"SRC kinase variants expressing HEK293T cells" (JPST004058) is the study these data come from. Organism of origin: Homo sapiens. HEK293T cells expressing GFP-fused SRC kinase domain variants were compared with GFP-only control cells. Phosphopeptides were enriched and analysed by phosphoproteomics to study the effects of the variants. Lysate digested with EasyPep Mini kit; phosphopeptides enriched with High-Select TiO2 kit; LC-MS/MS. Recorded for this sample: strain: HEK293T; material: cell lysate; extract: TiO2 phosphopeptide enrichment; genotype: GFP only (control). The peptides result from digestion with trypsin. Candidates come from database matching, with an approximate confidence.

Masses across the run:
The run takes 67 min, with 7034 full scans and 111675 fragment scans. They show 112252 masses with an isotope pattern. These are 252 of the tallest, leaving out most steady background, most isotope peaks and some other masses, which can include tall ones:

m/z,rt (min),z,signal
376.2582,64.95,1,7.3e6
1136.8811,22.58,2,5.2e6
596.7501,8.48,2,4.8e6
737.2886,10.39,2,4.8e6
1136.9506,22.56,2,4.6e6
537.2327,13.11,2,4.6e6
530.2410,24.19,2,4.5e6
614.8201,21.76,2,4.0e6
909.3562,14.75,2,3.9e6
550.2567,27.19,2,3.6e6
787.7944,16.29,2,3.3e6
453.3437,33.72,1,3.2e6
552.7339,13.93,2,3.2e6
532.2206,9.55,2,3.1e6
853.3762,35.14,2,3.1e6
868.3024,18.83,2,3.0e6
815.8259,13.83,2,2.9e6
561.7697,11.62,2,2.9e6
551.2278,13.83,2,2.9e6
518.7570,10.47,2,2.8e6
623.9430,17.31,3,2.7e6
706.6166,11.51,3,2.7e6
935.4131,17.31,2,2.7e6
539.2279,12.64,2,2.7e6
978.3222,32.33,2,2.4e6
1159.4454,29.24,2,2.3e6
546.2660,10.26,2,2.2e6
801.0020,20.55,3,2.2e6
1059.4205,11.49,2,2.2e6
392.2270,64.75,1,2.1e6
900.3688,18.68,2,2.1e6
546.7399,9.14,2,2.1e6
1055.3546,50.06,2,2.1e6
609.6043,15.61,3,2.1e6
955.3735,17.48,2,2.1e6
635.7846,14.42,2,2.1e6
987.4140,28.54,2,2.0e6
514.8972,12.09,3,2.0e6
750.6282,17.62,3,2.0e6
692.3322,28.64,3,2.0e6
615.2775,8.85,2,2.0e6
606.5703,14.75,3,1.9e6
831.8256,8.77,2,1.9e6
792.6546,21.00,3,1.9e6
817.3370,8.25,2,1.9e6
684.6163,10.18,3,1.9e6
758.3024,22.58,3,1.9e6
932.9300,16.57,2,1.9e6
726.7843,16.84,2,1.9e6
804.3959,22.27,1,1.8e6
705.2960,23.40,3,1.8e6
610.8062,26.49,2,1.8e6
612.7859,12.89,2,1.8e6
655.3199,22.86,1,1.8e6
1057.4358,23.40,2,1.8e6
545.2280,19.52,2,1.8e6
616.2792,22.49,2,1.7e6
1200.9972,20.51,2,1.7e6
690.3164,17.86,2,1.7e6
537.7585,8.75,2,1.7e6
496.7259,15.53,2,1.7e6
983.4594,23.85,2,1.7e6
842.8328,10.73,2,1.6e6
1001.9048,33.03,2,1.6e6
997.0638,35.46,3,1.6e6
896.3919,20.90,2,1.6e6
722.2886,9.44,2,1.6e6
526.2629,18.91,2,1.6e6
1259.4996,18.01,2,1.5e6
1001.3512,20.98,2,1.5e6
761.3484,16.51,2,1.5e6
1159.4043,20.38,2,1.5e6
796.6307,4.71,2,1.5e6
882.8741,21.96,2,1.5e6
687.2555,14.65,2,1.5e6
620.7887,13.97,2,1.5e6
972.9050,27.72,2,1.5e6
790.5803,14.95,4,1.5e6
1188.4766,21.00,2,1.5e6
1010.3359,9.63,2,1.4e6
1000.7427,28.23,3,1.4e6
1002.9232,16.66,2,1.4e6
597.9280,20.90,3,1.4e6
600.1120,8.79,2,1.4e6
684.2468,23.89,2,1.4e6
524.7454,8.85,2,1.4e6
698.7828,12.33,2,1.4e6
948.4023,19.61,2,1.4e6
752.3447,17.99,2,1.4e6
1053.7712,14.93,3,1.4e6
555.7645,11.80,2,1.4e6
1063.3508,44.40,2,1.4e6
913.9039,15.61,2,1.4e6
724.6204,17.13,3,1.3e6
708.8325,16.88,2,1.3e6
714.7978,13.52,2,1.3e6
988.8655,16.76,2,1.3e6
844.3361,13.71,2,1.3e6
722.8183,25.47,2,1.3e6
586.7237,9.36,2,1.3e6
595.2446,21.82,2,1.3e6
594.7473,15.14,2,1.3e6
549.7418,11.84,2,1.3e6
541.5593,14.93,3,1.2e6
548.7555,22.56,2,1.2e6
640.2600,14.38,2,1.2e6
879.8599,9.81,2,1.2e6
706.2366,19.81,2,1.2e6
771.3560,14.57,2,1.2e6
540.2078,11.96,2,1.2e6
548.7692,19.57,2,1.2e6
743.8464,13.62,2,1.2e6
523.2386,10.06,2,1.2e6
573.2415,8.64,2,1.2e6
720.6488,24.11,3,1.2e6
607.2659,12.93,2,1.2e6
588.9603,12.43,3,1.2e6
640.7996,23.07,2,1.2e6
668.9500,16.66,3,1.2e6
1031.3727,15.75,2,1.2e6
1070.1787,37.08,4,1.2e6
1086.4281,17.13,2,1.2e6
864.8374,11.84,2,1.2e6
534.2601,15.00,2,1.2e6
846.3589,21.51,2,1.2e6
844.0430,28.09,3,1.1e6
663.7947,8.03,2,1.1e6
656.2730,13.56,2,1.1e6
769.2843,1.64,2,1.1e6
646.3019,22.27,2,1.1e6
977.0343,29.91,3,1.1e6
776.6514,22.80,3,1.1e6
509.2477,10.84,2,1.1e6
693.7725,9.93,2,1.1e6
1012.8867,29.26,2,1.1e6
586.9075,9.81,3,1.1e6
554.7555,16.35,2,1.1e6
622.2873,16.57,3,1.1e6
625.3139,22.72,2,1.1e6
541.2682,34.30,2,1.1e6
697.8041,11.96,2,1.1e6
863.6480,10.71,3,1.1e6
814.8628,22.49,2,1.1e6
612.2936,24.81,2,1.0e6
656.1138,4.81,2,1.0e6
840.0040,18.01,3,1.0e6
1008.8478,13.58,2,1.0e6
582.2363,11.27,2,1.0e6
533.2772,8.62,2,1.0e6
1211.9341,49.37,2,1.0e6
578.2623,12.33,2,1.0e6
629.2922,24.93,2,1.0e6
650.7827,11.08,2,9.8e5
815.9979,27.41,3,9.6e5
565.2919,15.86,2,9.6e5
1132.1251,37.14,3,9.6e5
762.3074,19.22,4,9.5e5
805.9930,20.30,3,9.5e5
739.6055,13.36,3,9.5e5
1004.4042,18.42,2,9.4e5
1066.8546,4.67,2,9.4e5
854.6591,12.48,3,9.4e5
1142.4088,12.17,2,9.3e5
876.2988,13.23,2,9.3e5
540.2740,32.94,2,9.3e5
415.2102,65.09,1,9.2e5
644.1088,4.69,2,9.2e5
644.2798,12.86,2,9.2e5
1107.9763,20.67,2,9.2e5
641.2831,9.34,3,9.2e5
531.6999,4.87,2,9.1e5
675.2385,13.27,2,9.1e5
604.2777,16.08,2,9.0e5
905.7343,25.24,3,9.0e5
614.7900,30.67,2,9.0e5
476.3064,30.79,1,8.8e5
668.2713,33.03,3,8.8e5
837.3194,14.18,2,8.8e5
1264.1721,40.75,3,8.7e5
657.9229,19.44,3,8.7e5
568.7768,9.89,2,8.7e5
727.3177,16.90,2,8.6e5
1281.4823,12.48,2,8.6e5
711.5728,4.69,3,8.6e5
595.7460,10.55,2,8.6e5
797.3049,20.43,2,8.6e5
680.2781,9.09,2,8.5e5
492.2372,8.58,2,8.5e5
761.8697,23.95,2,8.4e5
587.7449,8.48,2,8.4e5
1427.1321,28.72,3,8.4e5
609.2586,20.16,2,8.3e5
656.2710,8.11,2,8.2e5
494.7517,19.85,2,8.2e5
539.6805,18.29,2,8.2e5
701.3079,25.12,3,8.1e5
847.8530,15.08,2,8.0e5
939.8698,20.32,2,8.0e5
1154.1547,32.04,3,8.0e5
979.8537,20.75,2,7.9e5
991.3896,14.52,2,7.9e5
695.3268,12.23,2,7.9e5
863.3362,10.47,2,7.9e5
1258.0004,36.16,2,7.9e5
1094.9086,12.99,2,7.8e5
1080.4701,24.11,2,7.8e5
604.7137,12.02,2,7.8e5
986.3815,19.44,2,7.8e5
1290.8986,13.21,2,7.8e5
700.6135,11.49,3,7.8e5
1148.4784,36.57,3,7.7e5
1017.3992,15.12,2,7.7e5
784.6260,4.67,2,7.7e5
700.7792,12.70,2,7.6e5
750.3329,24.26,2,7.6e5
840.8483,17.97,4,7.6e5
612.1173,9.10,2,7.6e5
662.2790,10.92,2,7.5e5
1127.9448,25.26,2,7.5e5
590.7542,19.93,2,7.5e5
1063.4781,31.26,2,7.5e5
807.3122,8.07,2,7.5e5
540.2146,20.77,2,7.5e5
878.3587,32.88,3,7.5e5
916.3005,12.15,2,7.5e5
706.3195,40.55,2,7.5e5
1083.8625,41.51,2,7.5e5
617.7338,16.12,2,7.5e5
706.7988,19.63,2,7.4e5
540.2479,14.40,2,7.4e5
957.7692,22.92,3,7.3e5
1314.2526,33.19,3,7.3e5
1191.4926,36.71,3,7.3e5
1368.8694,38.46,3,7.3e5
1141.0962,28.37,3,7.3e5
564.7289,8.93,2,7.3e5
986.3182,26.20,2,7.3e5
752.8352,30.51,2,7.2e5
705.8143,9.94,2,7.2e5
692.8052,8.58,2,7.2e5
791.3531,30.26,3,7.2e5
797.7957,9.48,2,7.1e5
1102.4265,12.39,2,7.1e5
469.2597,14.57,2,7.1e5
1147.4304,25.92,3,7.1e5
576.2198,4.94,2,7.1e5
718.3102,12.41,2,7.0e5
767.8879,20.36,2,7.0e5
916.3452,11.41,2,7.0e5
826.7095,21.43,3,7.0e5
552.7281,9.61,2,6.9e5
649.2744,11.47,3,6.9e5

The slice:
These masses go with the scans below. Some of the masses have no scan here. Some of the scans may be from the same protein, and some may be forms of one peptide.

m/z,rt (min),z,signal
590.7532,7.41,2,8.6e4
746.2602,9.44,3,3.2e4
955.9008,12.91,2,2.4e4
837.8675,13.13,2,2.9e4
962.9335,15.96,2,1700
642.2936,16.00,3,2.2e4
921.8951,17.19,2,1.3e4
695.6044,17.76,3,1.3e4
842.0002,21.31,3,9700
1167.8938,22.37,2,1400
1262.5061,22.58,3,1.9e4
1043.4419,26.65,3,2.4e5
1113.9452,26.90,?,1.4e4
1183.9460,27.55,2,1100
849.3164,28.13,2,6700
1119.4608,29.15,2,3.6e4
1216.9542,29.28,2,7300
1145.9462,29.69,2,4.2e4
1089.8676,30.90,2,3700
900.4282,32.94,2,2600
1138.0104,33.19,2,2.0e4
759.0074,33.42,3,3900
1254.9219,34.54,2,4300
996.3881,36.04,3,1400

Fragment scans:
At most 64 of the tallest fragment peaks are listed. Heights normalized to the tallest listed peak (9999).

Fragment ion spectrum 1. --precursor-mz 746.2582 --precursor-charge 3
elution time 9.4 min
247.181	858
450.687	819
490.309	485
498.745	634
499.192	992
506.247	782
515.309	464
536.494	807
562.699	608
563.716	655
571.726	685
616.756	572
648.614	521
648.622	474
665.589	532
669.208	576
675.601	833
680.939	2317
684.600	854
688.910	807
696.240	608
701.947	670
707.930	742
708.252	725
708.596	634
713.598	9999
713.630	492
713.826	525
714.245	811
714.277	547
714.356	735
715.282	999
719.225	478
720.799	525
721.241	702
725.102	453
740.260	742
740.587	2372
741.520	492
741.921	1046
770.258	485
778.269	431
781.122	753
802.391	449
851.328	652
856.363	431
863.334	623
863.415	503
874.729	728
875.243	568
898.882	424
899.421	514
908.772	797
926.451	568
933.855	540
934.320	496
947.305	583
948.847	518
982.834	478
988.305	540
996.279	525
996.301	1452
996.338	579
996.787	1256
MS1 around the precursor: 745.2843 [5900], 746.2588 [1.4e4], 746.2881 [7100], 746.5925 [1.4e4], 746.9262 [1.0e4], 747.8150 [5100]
Best hit: unidentified

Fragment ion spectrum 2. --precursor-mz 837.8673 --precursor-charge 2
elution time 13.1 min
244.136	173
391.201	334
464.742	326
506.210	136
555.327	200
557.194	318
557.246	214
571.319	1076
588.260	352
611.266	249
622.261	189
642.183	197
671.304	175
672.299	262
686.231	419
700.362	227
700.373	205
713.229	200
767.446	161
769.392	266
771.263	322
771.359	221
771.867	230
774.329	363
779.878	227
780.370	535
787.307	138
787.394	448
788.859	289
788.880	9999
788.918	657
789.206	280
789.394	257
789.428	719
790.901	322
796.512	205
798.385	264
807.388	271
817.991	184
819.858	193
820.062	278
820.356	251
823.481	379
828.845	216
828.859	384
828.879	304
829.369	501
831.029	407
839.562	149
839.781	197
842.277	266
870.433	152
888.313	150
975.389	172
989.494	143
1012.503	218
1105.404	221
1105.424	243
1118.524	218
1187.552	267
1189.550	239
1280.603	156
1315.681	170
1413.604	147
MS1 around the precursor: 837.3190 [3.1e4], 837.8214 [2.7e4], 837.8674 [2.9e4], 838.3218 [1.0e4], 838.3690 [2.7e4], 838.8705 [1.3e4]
Best hit: RSEVVESTTES(+79.97)QDK
How sure: secure, 99%
From: Telomere-associated protein RIF1 (RIF1, Q5UIP0)
Labelled peaks:
b2: 244.136
y4: 557.194
b5: 571.319
y5-H3PO4: 588.260
y5: 686.231
b6: 700.362
b7-H2O: 769.392
b7: 787.394
prec-H3PO4^2+: 788.880
prec-H2O^2+: 828.859
b8-H2O: 870.433
b9: 989.494
b10: 1118.524
b11-H3PO4: 1187.552
b12: 1413.604

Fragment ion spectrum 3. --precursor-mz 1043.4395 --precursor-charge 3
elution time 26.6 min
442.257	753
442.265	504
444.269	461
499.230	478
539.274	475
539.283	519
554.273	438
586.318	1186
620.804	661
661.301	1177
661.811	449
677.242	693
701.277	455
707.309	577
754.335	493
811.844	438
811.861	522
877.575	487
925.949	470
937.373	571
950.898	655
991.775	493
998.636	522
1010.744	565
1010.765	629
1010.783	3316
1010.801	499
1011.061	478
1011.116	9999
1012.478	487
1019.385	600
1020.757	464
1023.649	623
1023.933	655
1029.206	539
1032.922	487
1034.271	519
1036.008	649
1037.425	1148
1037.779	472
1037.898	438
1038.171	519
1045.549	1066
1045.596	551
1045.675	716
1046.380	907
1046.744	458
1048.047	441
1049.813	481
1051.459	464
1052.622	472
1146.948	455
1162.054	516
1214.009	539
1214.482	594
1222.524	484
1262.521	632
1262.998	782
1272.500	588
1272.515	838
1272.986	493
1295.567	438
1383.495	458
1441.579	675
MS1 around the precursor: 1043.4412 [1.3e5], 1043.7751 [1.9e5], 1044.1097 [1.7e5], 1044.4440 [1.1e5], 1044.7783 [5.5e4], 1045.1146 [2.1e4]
Best hit: KVVDY(+79.97)SQFQESDDADEDYGRDSGPPTK
How sure: uncertain, 40%
Close rivals: KVVDYS(+79.97)QFQESDDADEDYGRDSGPPTK [outside chance, 35%]; KVVDYSQFQES(+79.97)DDADEDYGRDSGPPTK [outside chance, 15%]
From: Nuclear ubiquitous casein and cyclin-dependent kinase substrate 1 (NUCKS1, Q9H1E3)
Labelled peaks (top candidate):
b4: 442.265
y10^2+: 539.274
y6: 586.318
y12^2+: 661.301
y14^2+: 754.335
y15^2+: 811.844
prec-H3PO4^3+: 1010.783
prec-H3PO4^3+ iso1: 1011.116
y19-NH3^2+: 1032.922
prec-H2O^3+: 1037.425
y22-NH3^2+: 1214.009
b20^2+: 1214.482
y22^2+: 1222.524
b21-H2O^2+: 1262.998

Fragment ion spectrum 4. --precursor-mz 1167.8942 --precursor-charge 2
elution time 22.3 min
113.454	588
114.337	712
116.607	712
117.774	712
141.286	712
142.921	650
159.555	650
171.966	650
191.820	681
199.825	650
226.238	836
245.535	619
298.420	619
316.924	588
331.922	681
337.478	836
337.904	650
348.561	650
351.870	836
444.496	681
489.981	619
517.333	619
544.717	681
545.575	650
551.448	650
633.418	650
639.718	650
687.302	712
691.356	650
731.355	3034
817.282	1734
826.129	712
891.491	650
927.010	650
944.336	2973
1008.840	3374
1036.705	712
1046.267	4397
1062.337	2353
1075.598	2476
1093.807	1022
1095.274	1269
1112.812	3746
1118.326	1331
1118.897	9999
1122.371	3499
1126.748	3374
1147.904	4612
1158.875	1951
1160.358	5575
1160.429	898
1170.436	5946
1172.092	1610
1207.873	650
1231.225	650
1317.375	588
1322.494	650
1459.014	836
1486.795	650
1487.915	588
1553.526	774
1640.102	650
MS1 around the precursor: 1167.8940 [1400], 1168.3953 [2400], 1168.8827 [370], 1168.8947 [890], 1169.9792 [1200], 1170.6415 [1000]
Best hit: no peptide assigned

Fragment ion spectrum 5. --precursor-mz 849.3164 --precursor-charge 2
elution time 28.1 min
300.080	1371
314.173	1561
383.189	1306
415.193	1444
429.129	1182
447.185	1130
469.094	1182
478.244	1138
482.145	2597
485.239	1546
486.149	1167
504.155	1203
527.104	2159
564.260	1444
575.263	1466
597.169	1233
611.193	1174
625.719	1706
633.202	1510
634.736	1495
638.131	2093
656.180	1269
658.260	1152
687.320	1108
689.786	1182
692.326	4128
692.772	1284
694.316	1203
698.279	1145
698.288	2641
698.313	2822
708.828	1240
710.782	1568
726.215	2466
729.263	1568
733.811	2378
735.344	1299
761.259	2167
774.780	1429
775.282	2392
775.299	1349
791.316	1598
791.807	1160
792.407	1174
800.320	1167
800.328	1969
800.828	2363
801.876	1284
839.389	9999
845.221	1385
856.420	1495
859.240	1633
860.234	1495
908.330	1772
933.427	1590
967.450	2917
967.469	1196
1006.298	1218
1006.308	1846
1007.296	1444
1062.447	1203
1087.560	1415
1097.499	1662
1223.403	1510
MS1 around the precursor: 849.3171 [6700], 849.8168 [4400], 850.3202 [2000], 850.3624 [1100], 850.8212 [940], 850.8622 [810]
Best hit: VVDYSQFQES(+79.97)DDAD
How sure: probable, 90%
From: Nuclear ubiquitous casein and cyclin-dependent kinase substrate 1 (NUCKS1, Q9H1E3)
Labelled peaks:
b3: 314.173
int S(+79.97)DDA: 469.094
y5-H3PO4: 504.155
int ES(+79.97)DD: 527.104
b5: 564.260
y6-H3PO4: 633.202
b6: 692.326
y7-H3PO4: 761.259
prec-H3PO4^2+: 800.328
prec-H3PO4^2+ iso1: 800.828
b7: 839.389
y7: 859.240
y8-H3PO4: 908.330
b8: 967.450
y8: 1006.308

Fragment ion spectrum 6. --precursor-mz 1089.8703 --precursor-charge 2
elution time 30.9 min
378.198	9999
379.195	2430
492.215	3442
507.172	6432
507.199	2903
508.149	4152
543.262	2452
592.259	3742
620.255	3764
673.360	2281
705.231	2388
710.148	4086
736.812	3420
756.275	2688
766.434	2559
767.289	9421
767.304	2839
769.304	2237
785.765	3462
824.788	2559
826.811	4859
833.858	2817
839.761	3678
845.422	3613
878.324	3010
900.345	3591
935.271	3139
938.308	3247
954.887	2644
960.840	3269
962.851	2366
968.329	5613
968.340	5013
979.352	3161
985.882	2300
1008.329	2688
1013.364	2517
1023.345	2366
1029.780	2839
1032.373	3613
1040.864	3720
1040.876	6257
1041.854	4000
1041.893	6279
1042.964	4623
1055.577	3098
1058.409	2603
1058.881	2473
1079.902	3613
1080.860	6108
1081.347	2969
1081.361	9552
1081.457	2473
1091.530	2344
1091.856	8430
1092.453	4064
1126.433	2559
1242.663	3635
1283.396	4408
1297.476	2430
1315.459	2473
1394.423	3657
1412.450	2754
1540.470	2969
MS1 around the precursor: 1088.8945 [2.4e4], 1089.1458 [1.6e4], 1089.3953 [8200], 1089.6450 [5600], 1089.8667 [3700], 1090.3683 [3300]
Best hit: DEDFLM(+15.99)EDDDDS(+79.97)DYGSSK
How sure: uncertain, 55%
Close rivals: DEDFLM(+15.99)EDDDDSDY(+79.97)GSSK [outside chance, 20%]
From: Nuclear ubiquitous casein and cyclin-dependent kinase substrate 1 (NUCKS1, Q9H1E3), if the peptide is right
Labelled peaks (top candidate):
y4: 378.198
b4: 507.172
a5: 592.259
b5: 620.255
b6: 767.289
b7-H2O: 878.324
y8: 938.308
y17-H2O^2+: 1023.345
prec-H3PO4^2+: 1040.876
prec-H2O^2+: 1080.860
prec-NH3^2+: 1081.347
prec-H2O^2+ iso1: 1081.361
y11: 1283.396
y12-H2O: 1394.423
y12: 1412.450
b13-H3PO4: 1540.470

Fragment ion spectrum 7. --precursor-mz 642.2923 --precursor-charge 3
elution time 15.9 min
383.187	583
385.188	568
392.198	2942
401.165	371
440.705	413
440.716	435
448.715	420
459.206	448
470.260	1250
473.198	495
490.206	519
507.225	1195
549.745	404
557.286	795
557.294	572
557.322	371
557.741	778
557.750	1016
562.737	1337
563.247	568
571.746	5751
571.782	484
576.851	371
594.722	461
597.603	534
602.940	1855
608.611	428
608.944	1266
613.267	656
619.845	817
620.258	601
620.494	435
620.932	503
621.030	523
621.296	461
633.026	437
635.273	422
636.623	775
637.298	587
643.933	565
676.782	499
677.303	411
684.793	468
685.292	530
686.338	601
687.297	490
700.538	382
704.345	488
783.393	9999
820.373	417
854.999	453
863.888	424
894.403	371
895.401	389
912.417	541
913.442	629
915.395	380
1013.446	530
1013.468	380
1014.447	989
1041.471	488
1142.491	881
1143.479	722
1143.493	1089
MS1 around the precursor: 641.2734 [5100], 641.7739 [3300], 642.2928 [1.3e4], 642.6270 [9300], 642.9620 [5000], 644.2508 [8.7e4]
Best hit: TPSPKEEDEEPESPPEK
How sure: secure, 99%
From: Nuclear ubiquitous casein and cyclin-dependent kinase substrate 1 (NUCKS1, Q9H1E3)
Labelled peaks:
b4: 383.187
b7^2+: 385.188
y7^2+: 392.198
y4: 470.260
b9^2+: 507.225
y5: 557.294
b10-H2O^2+: 562.737
b10^2+: 571.746
y16^3+: 608.611
prec-NH3^3+: 636.623
b12^2+: 684.793
b12^2+ iso1: 685.292
y6: 686.338
y7: 783.393
y14^2+: 820.373
y15^2+: 863.888
y8-NH3: 895.401
y8: 912.417
b9: 1013.446
y9: 1041.471
b10: 1142.491
b10 iso1: 1143.493

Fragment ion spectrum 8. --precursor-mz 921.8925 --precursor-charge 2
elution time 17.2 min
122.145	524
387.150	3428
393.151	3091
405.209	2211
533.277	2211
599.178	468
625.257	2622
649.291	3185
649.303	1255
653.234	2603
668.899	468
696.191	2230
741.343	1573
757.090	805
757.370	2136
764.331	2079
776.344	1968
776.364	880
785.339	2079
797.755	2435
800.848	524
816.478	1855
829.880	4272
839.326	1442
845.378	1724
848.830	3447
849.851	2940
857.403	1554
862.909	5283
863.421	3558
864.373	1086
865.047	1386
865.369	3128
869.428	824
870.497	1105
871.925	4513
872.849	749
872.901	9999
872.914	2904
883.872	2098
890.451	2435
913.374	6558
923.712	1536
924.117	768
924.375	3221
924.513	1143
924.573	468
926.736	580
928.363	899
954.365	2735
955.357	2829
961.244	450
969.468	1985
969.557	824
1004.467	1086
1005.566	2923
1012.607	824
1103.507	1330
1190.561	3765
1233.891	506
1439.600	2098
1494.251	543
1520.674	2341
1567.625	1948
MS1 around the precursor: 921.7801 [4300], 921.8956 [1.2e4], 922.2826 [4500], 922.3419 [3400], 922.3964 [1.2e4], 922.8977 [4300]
Best hit: NKS(+79.97)NESVDIQDQEEK
How sure: secure, 98%
From: Telomere-associated protein RIF1 (RIF1, Q5UIP0)
Labelled peaks:
int QEE: 387.150
b5: 653.234
b7-H3PO4: 741.343
y6: 776.344
b7: 839.326
b14^2+: 848.830
prec-H3PO4^2+: 872.901
prec-NH3^2+: 913.374
b8: 954.365
b9-H3PO4: 969.468
y8: 1004.467
y9: 1103.507
y10: 1190.561
b13: 1567.625

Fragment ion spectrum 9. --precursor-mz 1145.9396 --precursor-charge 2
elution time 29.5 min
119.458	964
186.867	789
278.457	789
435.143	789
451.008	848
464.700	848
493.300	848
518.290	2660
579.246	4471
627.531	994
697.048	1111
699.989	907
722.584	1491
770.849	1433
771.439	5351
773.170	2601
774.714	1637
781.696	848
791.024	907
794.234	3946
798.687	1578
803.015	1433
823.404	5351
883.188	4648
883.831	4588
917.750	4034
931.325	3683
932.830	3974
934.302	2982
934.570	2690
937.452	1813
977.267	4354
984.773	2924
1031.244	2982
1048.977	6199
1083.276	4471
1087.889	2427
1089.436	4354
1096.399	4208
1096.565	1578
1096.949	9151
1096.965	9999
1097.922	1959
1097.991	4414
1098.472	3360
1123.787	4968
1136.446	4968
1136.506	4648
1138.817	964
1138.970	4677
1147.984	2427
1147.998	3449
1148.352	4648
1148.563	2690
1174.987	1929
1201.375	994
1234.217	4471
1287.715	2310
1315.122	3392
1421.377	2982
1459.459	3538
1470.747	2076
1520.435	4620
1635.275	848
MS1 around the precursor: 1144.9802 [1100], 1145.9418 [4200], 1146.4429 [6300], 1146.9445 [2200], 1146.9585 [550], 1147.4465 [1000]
Best hit: SAYQEYDS(+79.97)DS(+79.97)DVPEELKR
How sure: outside chance, 30%
Close rivals: S(+79.97)AYQEY(+79.97)DSDSDVPEELKR [outside chance, 10%]; SAYQEY(+79.97)DSDS(+79.97)DVPEELKR [outside chance, 5%]; SAYQEY(+79.97)DS(+79.97)DSDVPEELKR [outside chance, 5%]
From: Syndetin (VPS50, Q96JG6), if the peptide is right
Labelled peaks (top candidate):
b5: 579.246
y6: 771.439
prec-H3PO4^2+: 1096.949
b11: 1421.377
b12: 1520.435

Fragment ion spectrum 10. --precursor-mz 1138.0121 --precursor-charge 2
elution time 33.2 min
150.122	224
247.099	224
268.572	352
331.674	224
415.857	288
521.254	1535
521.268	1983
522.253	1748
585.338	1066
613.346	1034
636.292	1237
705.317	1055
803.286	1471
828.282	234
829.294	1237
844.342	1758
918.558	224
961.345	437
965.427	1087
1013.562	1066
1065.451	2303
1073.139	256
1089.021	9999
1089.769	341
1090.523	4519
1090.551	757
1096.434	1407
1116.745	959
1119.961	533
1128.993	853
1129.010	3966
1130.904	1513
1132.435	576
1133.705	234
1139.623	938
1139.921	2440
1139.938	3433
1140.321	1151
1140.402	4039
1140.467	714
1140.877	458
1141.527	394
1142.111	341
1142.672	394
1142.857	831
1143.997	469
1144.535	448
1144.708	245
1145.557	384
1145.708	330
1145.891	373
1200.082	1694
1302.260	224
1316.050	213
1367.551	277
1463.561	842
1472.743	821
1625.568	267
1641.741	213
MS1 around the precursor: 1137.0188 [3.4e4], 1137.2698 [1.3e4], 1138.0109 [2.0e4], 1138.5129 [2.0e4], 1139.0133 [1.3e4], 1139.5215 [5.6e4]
Best hit: RASQGLLSSIENSES(+79.97)DSSEAK
How sure: probable, 85%
From: Telomere-associated protein RIF1 (RIF1, Q5UIP0)
Labelled peaks:
y5: 521.254
b6: 613.346
y6: 636.292
y7-H3PO4: 705.317
y7: 803.286
b10: 1013.562
prec-H3PO4^2+: 1089.021
prec-H2O^2+: 1129.010
b14: 1472.743

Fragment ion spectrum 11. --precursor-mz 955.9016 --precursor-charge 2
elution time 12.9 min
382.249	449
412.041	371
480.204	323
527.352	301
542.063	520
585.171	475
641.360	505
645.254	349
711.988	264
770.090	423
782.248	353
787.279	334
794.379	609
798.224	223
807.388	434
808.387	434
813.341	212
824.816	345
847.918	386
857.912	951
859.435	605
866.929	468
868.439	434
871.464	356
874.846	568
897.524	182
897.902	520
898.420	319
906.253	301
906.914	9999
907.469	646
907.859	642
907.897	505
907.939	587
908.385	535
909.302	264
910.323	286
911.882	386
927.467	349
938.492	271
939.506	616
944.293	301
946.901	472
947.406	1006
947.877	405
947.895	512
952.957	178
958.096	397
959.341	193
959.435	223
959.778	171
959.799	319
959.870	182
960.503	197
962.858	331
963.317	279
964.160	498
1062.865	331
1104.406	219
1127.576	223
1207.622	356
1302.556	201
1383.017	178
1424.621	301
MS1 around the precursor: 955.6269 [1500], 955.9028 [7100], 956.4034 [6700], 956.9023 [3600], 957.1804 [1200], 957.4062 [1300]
Best hit: RRS(+79.97)EVVESTTES(+79.97)QDK
How sure: favoured, 80%
From: Telomere-associated protein RIF1 (RIF1, Q5UIP0), if the peptide is right
Labelled peaks:
b3: 480.204
y6: 787.279
b6: 807.388
b6 iso1: 808.387
prec-H3PO4^2+: 906.914
prec-H2O^2+: 946.901
prec-H2O^2+ iso1: 947.406
y9: 1104.406
b10-H3PO4: 1127.576
y11: 1302.556

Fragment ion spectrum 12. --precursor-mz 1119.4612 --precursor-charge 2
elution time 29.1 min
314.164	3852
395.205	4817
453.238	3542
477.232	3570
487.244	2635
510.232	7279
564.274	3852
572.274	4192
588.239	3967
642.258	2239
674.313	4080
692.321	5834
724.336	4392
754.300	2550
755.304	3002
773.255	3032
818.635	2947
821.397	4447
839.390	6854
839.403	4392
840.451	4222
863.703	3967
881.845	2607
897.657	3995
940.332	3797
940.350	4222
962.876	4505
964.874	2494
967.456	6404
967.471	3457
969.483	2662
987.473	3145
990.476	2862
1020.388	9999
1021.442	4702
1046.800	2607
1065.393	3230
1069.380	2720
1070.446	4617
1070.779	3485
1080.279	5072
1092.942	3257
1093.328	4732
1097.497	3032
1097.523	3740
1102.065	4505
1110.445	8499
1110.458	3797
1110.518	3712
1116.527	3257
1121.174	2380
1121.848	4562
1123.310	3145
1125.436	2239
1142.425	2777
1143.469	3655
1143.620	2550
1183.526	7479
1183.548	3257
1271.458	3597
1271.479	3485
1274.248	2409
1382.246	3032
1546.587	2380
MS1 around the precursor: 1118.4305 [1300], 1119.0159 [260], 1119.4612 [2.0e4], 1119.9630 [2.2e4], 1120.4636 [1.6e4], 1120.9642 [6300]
Compared with scan 5, this peptide measures about 540.29 Da heavier. The peaks in common include that scan's b5, b6, b7 and b8. Moved by the same mass: that scan's y8 to 1546.587 (y13 here).
Best hit: VVDYSQFQESDDADEDYGR
How sure: secure, 99%
From: Nuclear ubiquitous casein and cyclin-dependent kinase substrate 1 (NUCKS1, Q9H1E3)
Labelled peaks:
y3: 395.205
b4: 477.232
y4: 510.232
b5: 564.274
b6-H2O: 674.313
b6: 692.321
y6: 754.300
b7-H2O: 821.397
b7: 839.390
y8: 940.350
y16^2+: 962.876
b8: 967.456
y17^2+: 1020.388
prec-H2O^2+: 1110.458
y10: 1142.425
b10: 1183.526
y11: 1271.458
y13: 1546.587

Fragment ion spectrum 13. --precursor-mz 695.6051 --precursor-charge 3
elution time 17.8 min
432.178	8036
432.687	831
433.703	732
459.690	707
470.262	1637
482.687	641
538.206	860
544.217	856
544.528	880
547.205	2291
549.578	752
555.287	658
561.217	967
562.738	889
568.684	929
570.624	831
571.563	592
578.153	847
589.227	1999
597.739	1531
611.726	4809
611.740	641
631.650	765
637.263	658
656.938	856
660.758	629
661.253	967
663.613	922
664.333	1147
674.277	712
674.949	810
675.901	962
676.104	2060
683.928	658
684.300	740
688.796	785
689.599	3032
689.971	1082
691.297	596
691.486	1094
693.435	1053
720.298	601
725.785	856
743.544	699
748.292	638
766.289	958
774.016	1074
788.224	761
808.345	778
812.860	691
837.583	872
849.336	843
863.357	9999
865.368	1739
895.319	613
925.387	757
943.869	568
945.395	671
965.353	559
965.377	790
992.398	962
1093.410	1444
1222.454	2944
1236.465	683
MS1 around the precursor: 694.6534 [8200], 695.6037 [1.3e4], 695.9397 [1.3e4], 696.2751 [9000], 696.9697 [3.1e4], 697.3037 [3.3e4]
Best hit: T(+79.97)PSPKEEDEEPES(+79.97)PPEK
How sure: uncertain, 50%
Close rivals: TPS(+79.97)PKEEDEEPES(+79.97)PPEK [uncertain, 45%]
From: Nuclear ubiquitous casein and cyclin-dependent kinase substrate 1 (NUCKS1, Q9H1E3)
Labelled peaks (top candidate):
y7^2+: 432.178
b8-H3PO4^2+: 433.703
y4: 470.262
b8^2+: 482.687
b9-H2O^2+: 538.206
b9^2+: 547.205
y9^2+: 561.217
b10-H3PO4^2+: 562.738
b10^2+: 611.726
y5: 637.263
prec-H2O^3+: 689.599
b6: 720.298
y6-H2O: 748.292
b7: 849.336
y7: 863.357
y8: 992.398
b9: 1093.410
b10: 1222.454
y10: 1236.465

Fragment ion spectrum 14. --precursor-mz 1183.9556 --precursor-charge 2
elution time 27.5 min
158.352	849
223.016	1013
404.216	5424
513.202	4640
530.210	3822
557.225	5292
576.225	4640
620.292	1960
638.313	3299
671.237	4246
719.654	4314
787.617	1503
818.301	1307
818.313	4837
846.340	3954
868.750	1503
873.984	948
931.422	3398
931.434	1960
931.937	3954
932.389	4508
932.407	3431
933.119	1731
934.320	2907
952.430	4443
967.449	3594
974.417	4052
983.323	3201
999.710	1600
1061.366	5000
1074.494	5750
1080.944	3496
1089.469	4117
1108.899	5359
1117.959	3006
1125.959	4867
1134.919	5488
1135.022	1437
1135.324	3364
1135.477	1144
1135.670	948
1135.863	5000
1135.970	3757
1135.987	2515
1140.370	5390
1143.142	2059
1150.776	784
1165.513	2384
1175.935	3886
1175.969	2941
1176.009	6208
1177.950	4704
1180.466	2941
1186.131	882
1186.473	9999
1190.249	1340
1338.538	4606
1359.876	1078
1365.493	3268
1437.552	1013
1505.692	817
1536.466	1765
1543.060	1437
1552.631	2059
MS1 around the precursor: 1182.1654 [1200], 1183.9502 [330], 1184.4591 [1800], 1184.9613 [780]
Best hit: DEETEDVLASNGYES(+79.97)DEQEK
How sure: probable, 90%
From: Syndetin (VPS50, Q96JG6)
Labelled peaks:
y3: 404.216
b7: 818.301
y7-H3PO4: 846.340
b10: 1089.469
y10-H3PO4: 1180.466
b11-NH3: 1186.473
y12-H3PO4: 1338.538
y11: 1365.493
b14: 1552.631

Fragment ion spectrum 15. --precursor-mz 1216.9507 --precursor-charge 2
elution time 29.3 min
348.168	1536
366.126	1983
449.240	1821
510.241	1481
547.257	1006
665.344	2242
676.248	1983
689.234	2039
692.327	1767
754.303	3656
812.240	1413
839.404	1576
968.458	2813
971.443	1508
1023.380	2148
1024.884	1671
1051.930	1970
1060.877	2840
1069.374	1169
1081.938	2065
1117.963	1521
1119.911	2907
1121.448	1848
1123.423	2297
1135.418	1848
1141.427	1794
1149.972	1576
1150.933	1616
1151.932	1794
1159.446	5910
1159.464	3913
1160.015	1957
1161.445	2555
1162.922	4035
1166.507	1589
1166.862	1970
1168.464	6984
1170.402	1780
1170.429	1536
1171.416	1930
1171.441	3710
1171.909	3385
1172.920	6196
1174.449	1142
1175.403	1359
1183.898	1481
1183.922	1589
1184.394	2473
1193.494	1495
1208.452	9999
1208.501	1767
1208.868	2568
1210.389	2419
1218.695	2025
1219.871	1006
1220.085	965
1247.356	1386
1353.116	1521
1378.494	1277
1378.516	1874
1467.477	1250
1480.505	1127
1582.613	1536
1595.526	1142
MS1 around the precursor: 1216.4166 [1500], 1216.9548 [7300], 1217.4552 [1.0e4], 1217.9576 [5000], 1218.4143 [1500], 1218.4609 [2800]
Compared with scan 12, this peptide measures about 194.98 Da heavier. Shared peaks include scan 12's b6 and b7. Moved by the same mass: that scan's b10 to 1378.516 (b11 here).
Best hit: VVDYSQFQES(+79.97)DDADEDYGRD
How sure: uncertain, 55%
From: Nuclear ubiquitous casein and cyclin-dependent kinase substrate 1 (NUCKS1, Q9H1E3), if the peptide is right
Labelled peaks:
y4: 510.241
b6: 692.327
y6: 754.303
b7: 839.404
b19-H2O^2+: 1141.427
y10: 1170.429
prec-NH3^2+: 1208.452
b11: 1378.516

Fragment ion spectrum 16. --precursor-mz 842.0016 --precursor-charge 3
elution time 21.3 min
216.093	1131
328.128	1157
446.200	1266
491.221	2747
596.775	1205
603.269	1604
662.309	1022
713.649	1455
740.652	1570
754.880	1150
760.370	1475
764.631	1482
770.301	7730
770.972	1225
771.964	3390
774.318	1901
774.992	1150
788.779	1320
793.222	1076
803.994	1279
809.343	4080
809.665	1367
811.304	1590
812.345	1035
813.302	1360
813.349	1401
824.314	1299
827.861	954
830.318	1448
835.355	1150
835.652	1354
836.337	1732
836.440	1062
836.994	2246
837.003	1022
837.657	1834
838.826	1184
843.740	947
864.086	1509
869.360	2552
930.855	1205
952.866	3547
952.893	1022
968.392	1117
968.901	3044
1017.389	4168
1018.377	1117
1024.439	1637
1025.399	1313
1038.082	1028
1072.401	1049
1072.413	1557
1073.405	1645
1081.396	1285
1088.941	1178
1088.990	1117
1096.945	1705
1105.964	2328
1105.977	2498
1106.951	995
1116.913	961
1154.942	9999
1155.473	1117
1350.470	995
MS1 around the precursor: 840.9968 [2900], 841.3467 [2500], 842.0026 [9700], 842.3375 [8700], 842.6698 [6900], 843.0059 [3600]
Best hit: SQFQESDDADEDYGRDSGPPT(+79.97)K
How sure: outside chance, 35%
Close rivals: SQFQES(+79.97)DDADEDYGRDSGPPTK [outside chance, 10%]; SQFQESDDADEDYGRDS(+79.97)GPPTK [outside chance, 5%]; SQFQESDDADEDY(+79.97)GRDSGPPTK [outside chance, 5%]
From: Nuclear ubiquitous casein and cyclin-dependent kinase substrate 1 (NUCKS1, Q9H1E3), if the peptide is right
Labelled peaks (top candidate):
y2: 328.128
b4: 491.221
y20^3+: 770.301
prec-H3PO4^3+: 809.343
prec-NH3^3+: 836.337
y17^2+: 952.866
y18-H3PO4^2+: 968.392
y18^2+: 1017.389
y19-H2O^2+: 1072.413
y19^2+: 1081.396
y20-H3PO4^2+: 1105.964
y20^2+: 1154.942
b12-NH3: 1350.470

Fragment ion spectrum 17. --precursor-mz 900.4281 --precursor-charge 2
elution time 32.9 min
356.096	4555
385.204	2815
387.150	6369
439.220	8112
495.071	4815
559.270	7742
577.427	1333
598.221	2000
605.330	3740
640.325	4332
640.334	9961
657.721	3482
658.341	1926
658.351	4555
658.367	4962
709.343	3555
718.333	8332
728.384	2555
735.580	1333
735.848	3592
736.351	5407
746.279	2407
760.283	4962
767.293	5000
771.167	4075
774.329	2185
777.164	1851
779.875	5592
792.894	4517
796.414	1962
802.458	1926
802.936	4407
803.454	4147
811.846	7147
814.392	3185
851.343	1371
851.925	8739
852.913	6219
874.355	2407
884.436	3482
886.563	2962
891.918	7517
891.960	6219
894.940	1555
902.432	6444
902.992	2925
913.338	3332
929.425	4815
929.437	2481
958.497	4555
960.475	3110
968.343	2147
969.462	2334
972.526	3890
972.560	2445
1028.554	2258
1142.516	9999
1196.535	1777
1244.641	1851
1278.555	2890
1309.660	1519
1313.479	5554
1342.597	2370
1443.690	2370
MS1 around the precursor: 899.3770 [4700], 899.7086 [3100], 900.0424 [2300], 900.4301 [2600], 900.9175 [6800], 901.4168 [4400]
Best hit: DTLQTVSSS(+79.97)PVTEISR
How sure: uncertain, 55%
Close rivals: DTLQTVS(+79.97)SSPVTEISR [outside chance, 20%]; DTLQTVSS(+79.97)SPVTEISR [outside chance, 15%]
From: Ligand-dependent nuclear receptor-interacting factor 1 (LRIF1, Q5T3J3)
Labelled peaks (top candidate):
b5: 559.270
y5: 605.330
b6-H2O: 640.334
b6: 658.341
y13^2+: 735.848
y13^2+ iso1: 736.351
b8-H2O: 814.392
prec-NH3^2+: 891.918
y10: 1142.516
y12-H3PO4: 1244.641
b12-H2O: 1278.555

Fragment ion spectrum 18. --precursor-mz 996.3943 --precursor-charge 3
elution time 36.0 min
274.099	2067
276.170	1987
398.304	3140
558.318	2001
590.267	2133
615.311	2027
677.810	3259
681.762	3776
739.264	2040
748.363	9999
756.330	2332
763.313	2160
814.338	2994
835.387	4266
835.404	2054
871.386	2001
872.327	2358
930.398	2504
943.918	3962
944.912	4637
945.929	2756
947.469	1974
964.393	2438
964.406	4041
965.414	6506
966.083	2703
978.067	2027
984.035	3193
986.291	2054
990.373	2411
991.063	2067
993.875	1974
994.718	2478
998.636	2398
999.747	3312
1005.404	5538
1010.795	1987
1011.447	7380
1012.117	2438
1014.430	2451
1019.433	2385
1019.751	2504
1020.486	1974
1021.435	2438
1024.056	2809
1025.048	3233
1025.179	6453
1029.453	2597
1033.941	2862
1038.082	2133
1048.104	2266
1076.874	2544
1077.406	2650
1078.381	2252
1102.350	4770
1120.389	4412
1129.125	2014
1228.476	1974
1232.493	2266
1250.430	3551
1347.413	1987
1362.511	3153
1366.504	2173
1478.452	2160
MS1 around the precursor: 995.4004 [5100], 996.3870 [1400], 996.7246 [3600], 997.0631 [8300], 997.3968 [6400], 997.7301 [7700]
Best hit: EEIC(+57.02)DMDSSEAMSLES(+79.97)QESPNENFK isolated at M+1
How sure: outside chance, 25%
Close rivals: EEIC(+57.02)DMDS(+79.97)SEAMSLESQESPNENFK isolated at M+1 [outside chance, 10%]; EEIC(+57.02)DMDSSEAMS(+79.97)LESQESPNENFK isolated at M+1 [outside chance, 10%]; EEIC(+57.02)DMDSS(+79.97)EAMSLESQESPNENFK isolated at M+1 [outside chance, 10%]
From: Telomere-associated protein RIF1 (RIF1, Q5UIP0), if the peptide is right
Labelled peaks (top candidate):
y2-H2O: 276.170
y6: 748.363
y7: 835.387
y22^3+: 872.327
prec-NH3^3+: 990.373

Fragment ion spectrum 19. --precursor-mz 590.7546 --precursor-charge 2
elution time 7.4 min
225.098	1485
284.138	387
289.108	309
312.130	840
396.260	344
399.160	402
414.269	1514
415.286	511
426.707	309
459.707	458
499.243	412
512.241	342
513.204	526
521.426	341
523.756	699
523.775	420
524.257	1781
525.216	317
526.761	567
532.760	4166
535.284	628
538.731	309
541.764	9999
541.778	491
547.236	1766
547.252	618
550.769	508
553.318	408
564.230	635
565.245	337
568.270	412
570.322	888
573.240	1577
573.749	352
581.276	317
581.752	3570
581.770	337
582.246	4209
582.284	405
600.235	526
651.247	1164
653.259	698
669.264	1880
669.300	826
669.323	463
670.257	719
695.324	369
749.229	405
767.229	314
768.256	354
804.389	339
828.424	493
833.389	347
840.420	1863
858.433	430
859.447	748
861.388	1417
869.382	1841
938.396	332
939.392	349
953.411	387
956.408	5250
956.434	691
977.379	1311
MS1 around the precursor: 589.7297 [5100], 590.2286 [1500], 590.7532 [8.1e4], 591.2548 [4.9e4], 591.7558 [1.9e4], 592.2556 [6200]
Best hit: SHSSNSS(+79.97)PIGK
How sure: secure, 98%
From: Telomere-associated protein RIF1 (RIF1, Q5UIP0)
Labelled peaks:
b2: 225.098
a3: 284.138
b3: 312.130
y4-H2O: 396.260
b4: 399.160
y4: 414.269
b5: 513.204
y10-NH3^2+: 538.731
prec-H3PO4^2+: 541.764
y10^2+: 547.236
y6-H3PO4: 570.322
y5: 581.276
prec-H2O^2+: 581.752
prec-NH3^2+: 582.246
b6: 600.235
b7-H3PO4: 669.264
b7-H2O: 749.229
b7: 767.229
y9-H3PO4: 858.433
y8: 869.382
y9-H2O: 938.396
y9-NH3: 939.392
y9: 956.408
b9: 977.379

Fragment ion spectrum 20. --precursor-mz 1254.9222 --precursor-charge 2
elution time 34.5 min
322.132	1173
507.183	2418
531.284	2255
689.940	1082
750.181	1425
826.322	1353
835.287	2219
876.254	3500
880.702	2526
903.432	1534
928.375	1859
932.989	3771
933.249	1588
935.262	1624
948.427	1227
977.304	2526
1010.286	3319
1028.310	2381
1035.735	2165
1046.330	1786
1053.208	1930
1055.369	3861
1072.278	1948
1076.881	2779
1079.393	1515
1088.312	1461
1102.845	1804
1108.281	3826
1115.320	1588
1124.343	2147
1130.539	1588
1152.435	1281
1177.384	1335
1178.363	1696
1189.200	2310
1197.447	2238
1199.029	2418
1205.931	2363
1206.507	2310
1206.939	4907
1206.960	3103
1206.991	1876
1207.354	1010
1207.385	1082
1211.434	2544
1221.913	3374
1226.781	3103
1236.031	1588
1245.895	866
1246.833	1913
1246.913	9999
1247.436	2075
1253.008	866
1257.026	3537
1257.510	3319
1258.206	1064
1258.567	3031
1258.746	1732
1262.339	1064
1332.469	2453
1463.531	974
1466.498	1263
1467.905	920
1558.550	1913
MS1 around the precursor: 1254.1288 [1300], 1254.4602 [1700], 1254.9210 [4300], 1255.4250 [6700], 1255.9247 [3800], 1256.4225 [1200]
Best hit: DSGS(+79.97)DEDFLMEDDDDSDYGSSK
How sure: outside chance, 35%
Close rivals: DS(+79.97)GSDEDFLMEDDDDSDYGSSK [outside chance, 20%]
From: Nuclear ubiquitous casein and cyclin-dependent kinase substrate 1 (NUCKS1, Q9H1E3), if the peptide is right
Labelled peaks (top candidate):
b8-H3PO4: 835.287
b8: 933.249
b9-H2O: 1028.310
b9: 1046.330
b10-H3PO4: 1079.393
b10: 1177.384
prec-H3PO4^2+: 1205.931
prec-H2O^2+: 1245.895
y12: 1332.469
y13: 1463.531

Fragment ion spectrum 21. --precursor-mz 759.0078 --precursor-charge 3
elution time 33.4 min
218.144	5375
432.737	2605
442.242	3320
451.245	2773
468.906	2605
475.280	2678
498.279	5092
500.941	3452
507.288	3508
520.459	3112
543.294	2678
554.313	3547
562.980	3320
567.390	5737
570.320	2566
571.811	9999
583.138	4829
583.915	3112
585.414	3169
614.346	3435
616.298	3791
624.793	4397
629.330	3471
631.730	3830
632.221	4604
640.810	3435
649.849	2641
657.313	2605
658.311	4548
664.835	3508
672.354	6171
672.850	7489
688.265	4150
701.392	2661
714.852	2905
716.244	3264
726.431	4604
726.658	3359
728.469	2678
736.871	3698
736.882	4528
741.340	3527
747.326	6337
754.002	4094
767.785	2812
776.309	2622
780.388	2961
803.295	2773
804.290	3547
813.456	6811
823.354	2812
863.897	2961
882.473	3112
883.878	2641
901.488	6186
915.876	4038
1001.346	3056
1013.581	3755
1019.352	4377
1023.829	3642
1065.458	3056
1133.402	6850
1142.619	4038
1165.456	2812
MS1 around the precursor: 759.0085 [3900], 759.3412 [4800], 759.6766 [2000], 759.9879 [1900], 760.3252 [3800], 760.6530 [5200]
Best hit: RASQGLLSSIENSESDSS(+79.97)EAK
How sure: uncertain, 50%
Close rivals: RASQGLLSSIENSESDS(+79.97)SEAK [outside chance, 35%]; RASQGLLSSIENSES(+79.97)DSSEAK [outside chance, 5%]
From: Telomere-associated protein RIF1 (RIF1, Q5UIP0)
Labelled peaks (top candidate):
b9-NH3^2+: 442.242
b10-H2O^2+: 498.279
b10^2+: 507.288
b11^2+: 571.811
y11^2+: 631.730
b13^2+: 672.354
b13^2+ iso1: 672.850
y12^2+: 688.265
y6: 716.244
b7: 726.431
b14^2+: 736.871
b15^2+: 780.388
y7: 803.295
b8: 813.456
b9-H2O: 882.473
y9-H2O: 1001.346
b10: 1013.581
y9: 1019.352
y10: 1133.402
b11: 1142.619

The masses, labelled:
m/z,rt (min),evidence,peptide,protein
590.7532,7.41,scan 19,SHSSNSS(+79.97)PIGK,RIF1
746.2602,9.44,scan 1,unlabelled,-
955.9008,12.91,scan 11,RRS(+79.97)EVVESTTES(+79.97)QDK (uncertain),"RIF1, if the peptide is right"
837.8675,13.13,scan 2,RSEVVESTTES(+79.97)QDK,RIF1
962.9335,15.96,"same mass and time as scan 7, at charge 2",TPSPKEEDEEPESPPEK,NUCKS1
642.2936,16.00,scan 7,TPSPKEEDEEPESPPEK,NUCKS1
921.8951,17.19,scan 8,NKS(+79.97)NESVDIQDQEEK,RIF1
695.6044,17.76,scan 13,T(+79.97)PSPKEEDEEPES(+79.97)PPEK (site uncertain),NUCKS1
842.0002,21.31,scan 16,SQFQESDDADEDYGRDSGPPT(+79.97)K (only a guess),"NUCKS1, if the peptide is right"
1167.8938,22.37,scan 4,unlabelled,-
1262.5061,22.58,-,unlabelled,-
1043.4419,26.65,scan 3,KVVDY(+79.97)SQFQESDDADEDYGRDSGPPTK (site uncertain),NUCKS1
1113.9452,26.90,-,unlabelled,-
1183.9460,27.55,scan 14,DEETEDVLASNGYES(+79.97)DEQEK,VPS50
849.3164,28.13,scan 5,VVDYSQFQES(+79.97)DDAD,NUCKS1
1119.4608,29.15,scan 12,VVDYSQFQESDDADEDYGR,NUCKS1
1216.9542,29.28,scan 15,VVDYSQFQES(+79.97)DDADEDYGRD (uncertain),"NUCKS1, if the peptide is right"
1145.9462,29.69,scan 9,SAYQEYDS(+79.97)DS(+79.97)DVPEELKR (only a guess),"VPS50, if the peptide is right"
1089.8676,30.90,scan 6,DEDFLM(+15.99)EDDDDS(+79.97)DYGSSK (uncertain),"NUCKS1, if the peptide is right"
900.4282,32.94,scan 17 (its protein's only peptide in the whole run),DTLQTVSSS(+79.97)PVTEISR (site uncertain),LRIF1 (rests on one peptide)
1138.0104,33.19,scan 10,RASQGLLSSIENSES(+79.97)DSSEAK,RIF1
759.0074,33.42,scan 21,RASQGLLSSIENSESDSS(+79.97)EAK (site uncertain),RIF1
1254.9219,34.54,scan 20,DSGS(+79.97)DEDFLMEDDDDSDYGSSK (only a guess),"NUCKS1, if the peptide is right"
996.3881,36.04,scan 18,EEIC(+57.02)DMDSSEAMSLES(+79.97)QESPNENFK isolated at M+1 (only a guess),"RIF1, if the peptide is right"

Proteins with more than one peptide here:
- Scans 2, 8, 10, 19 and 21: 4 peptides of Telomere-associated protein RIF1 (RIF1, Q5UIP0). These scans cover residues 1421-1434, 1540-1560, 1574-1588 and 2228-2238 of its 2472 residues. Scans 11 and 18 may belong here too.
- Scans 3, 5, 7, 12 and 13: 4 peptides of Nuclear ubiquitous casein and cyclin-dependent kinase substrate 1 (NUCKS1, Q9H1E3). These scans cover residues 9-35 and 202-218 of its 243 residues. Scans 6, 15, 16 and 20 may belong here too.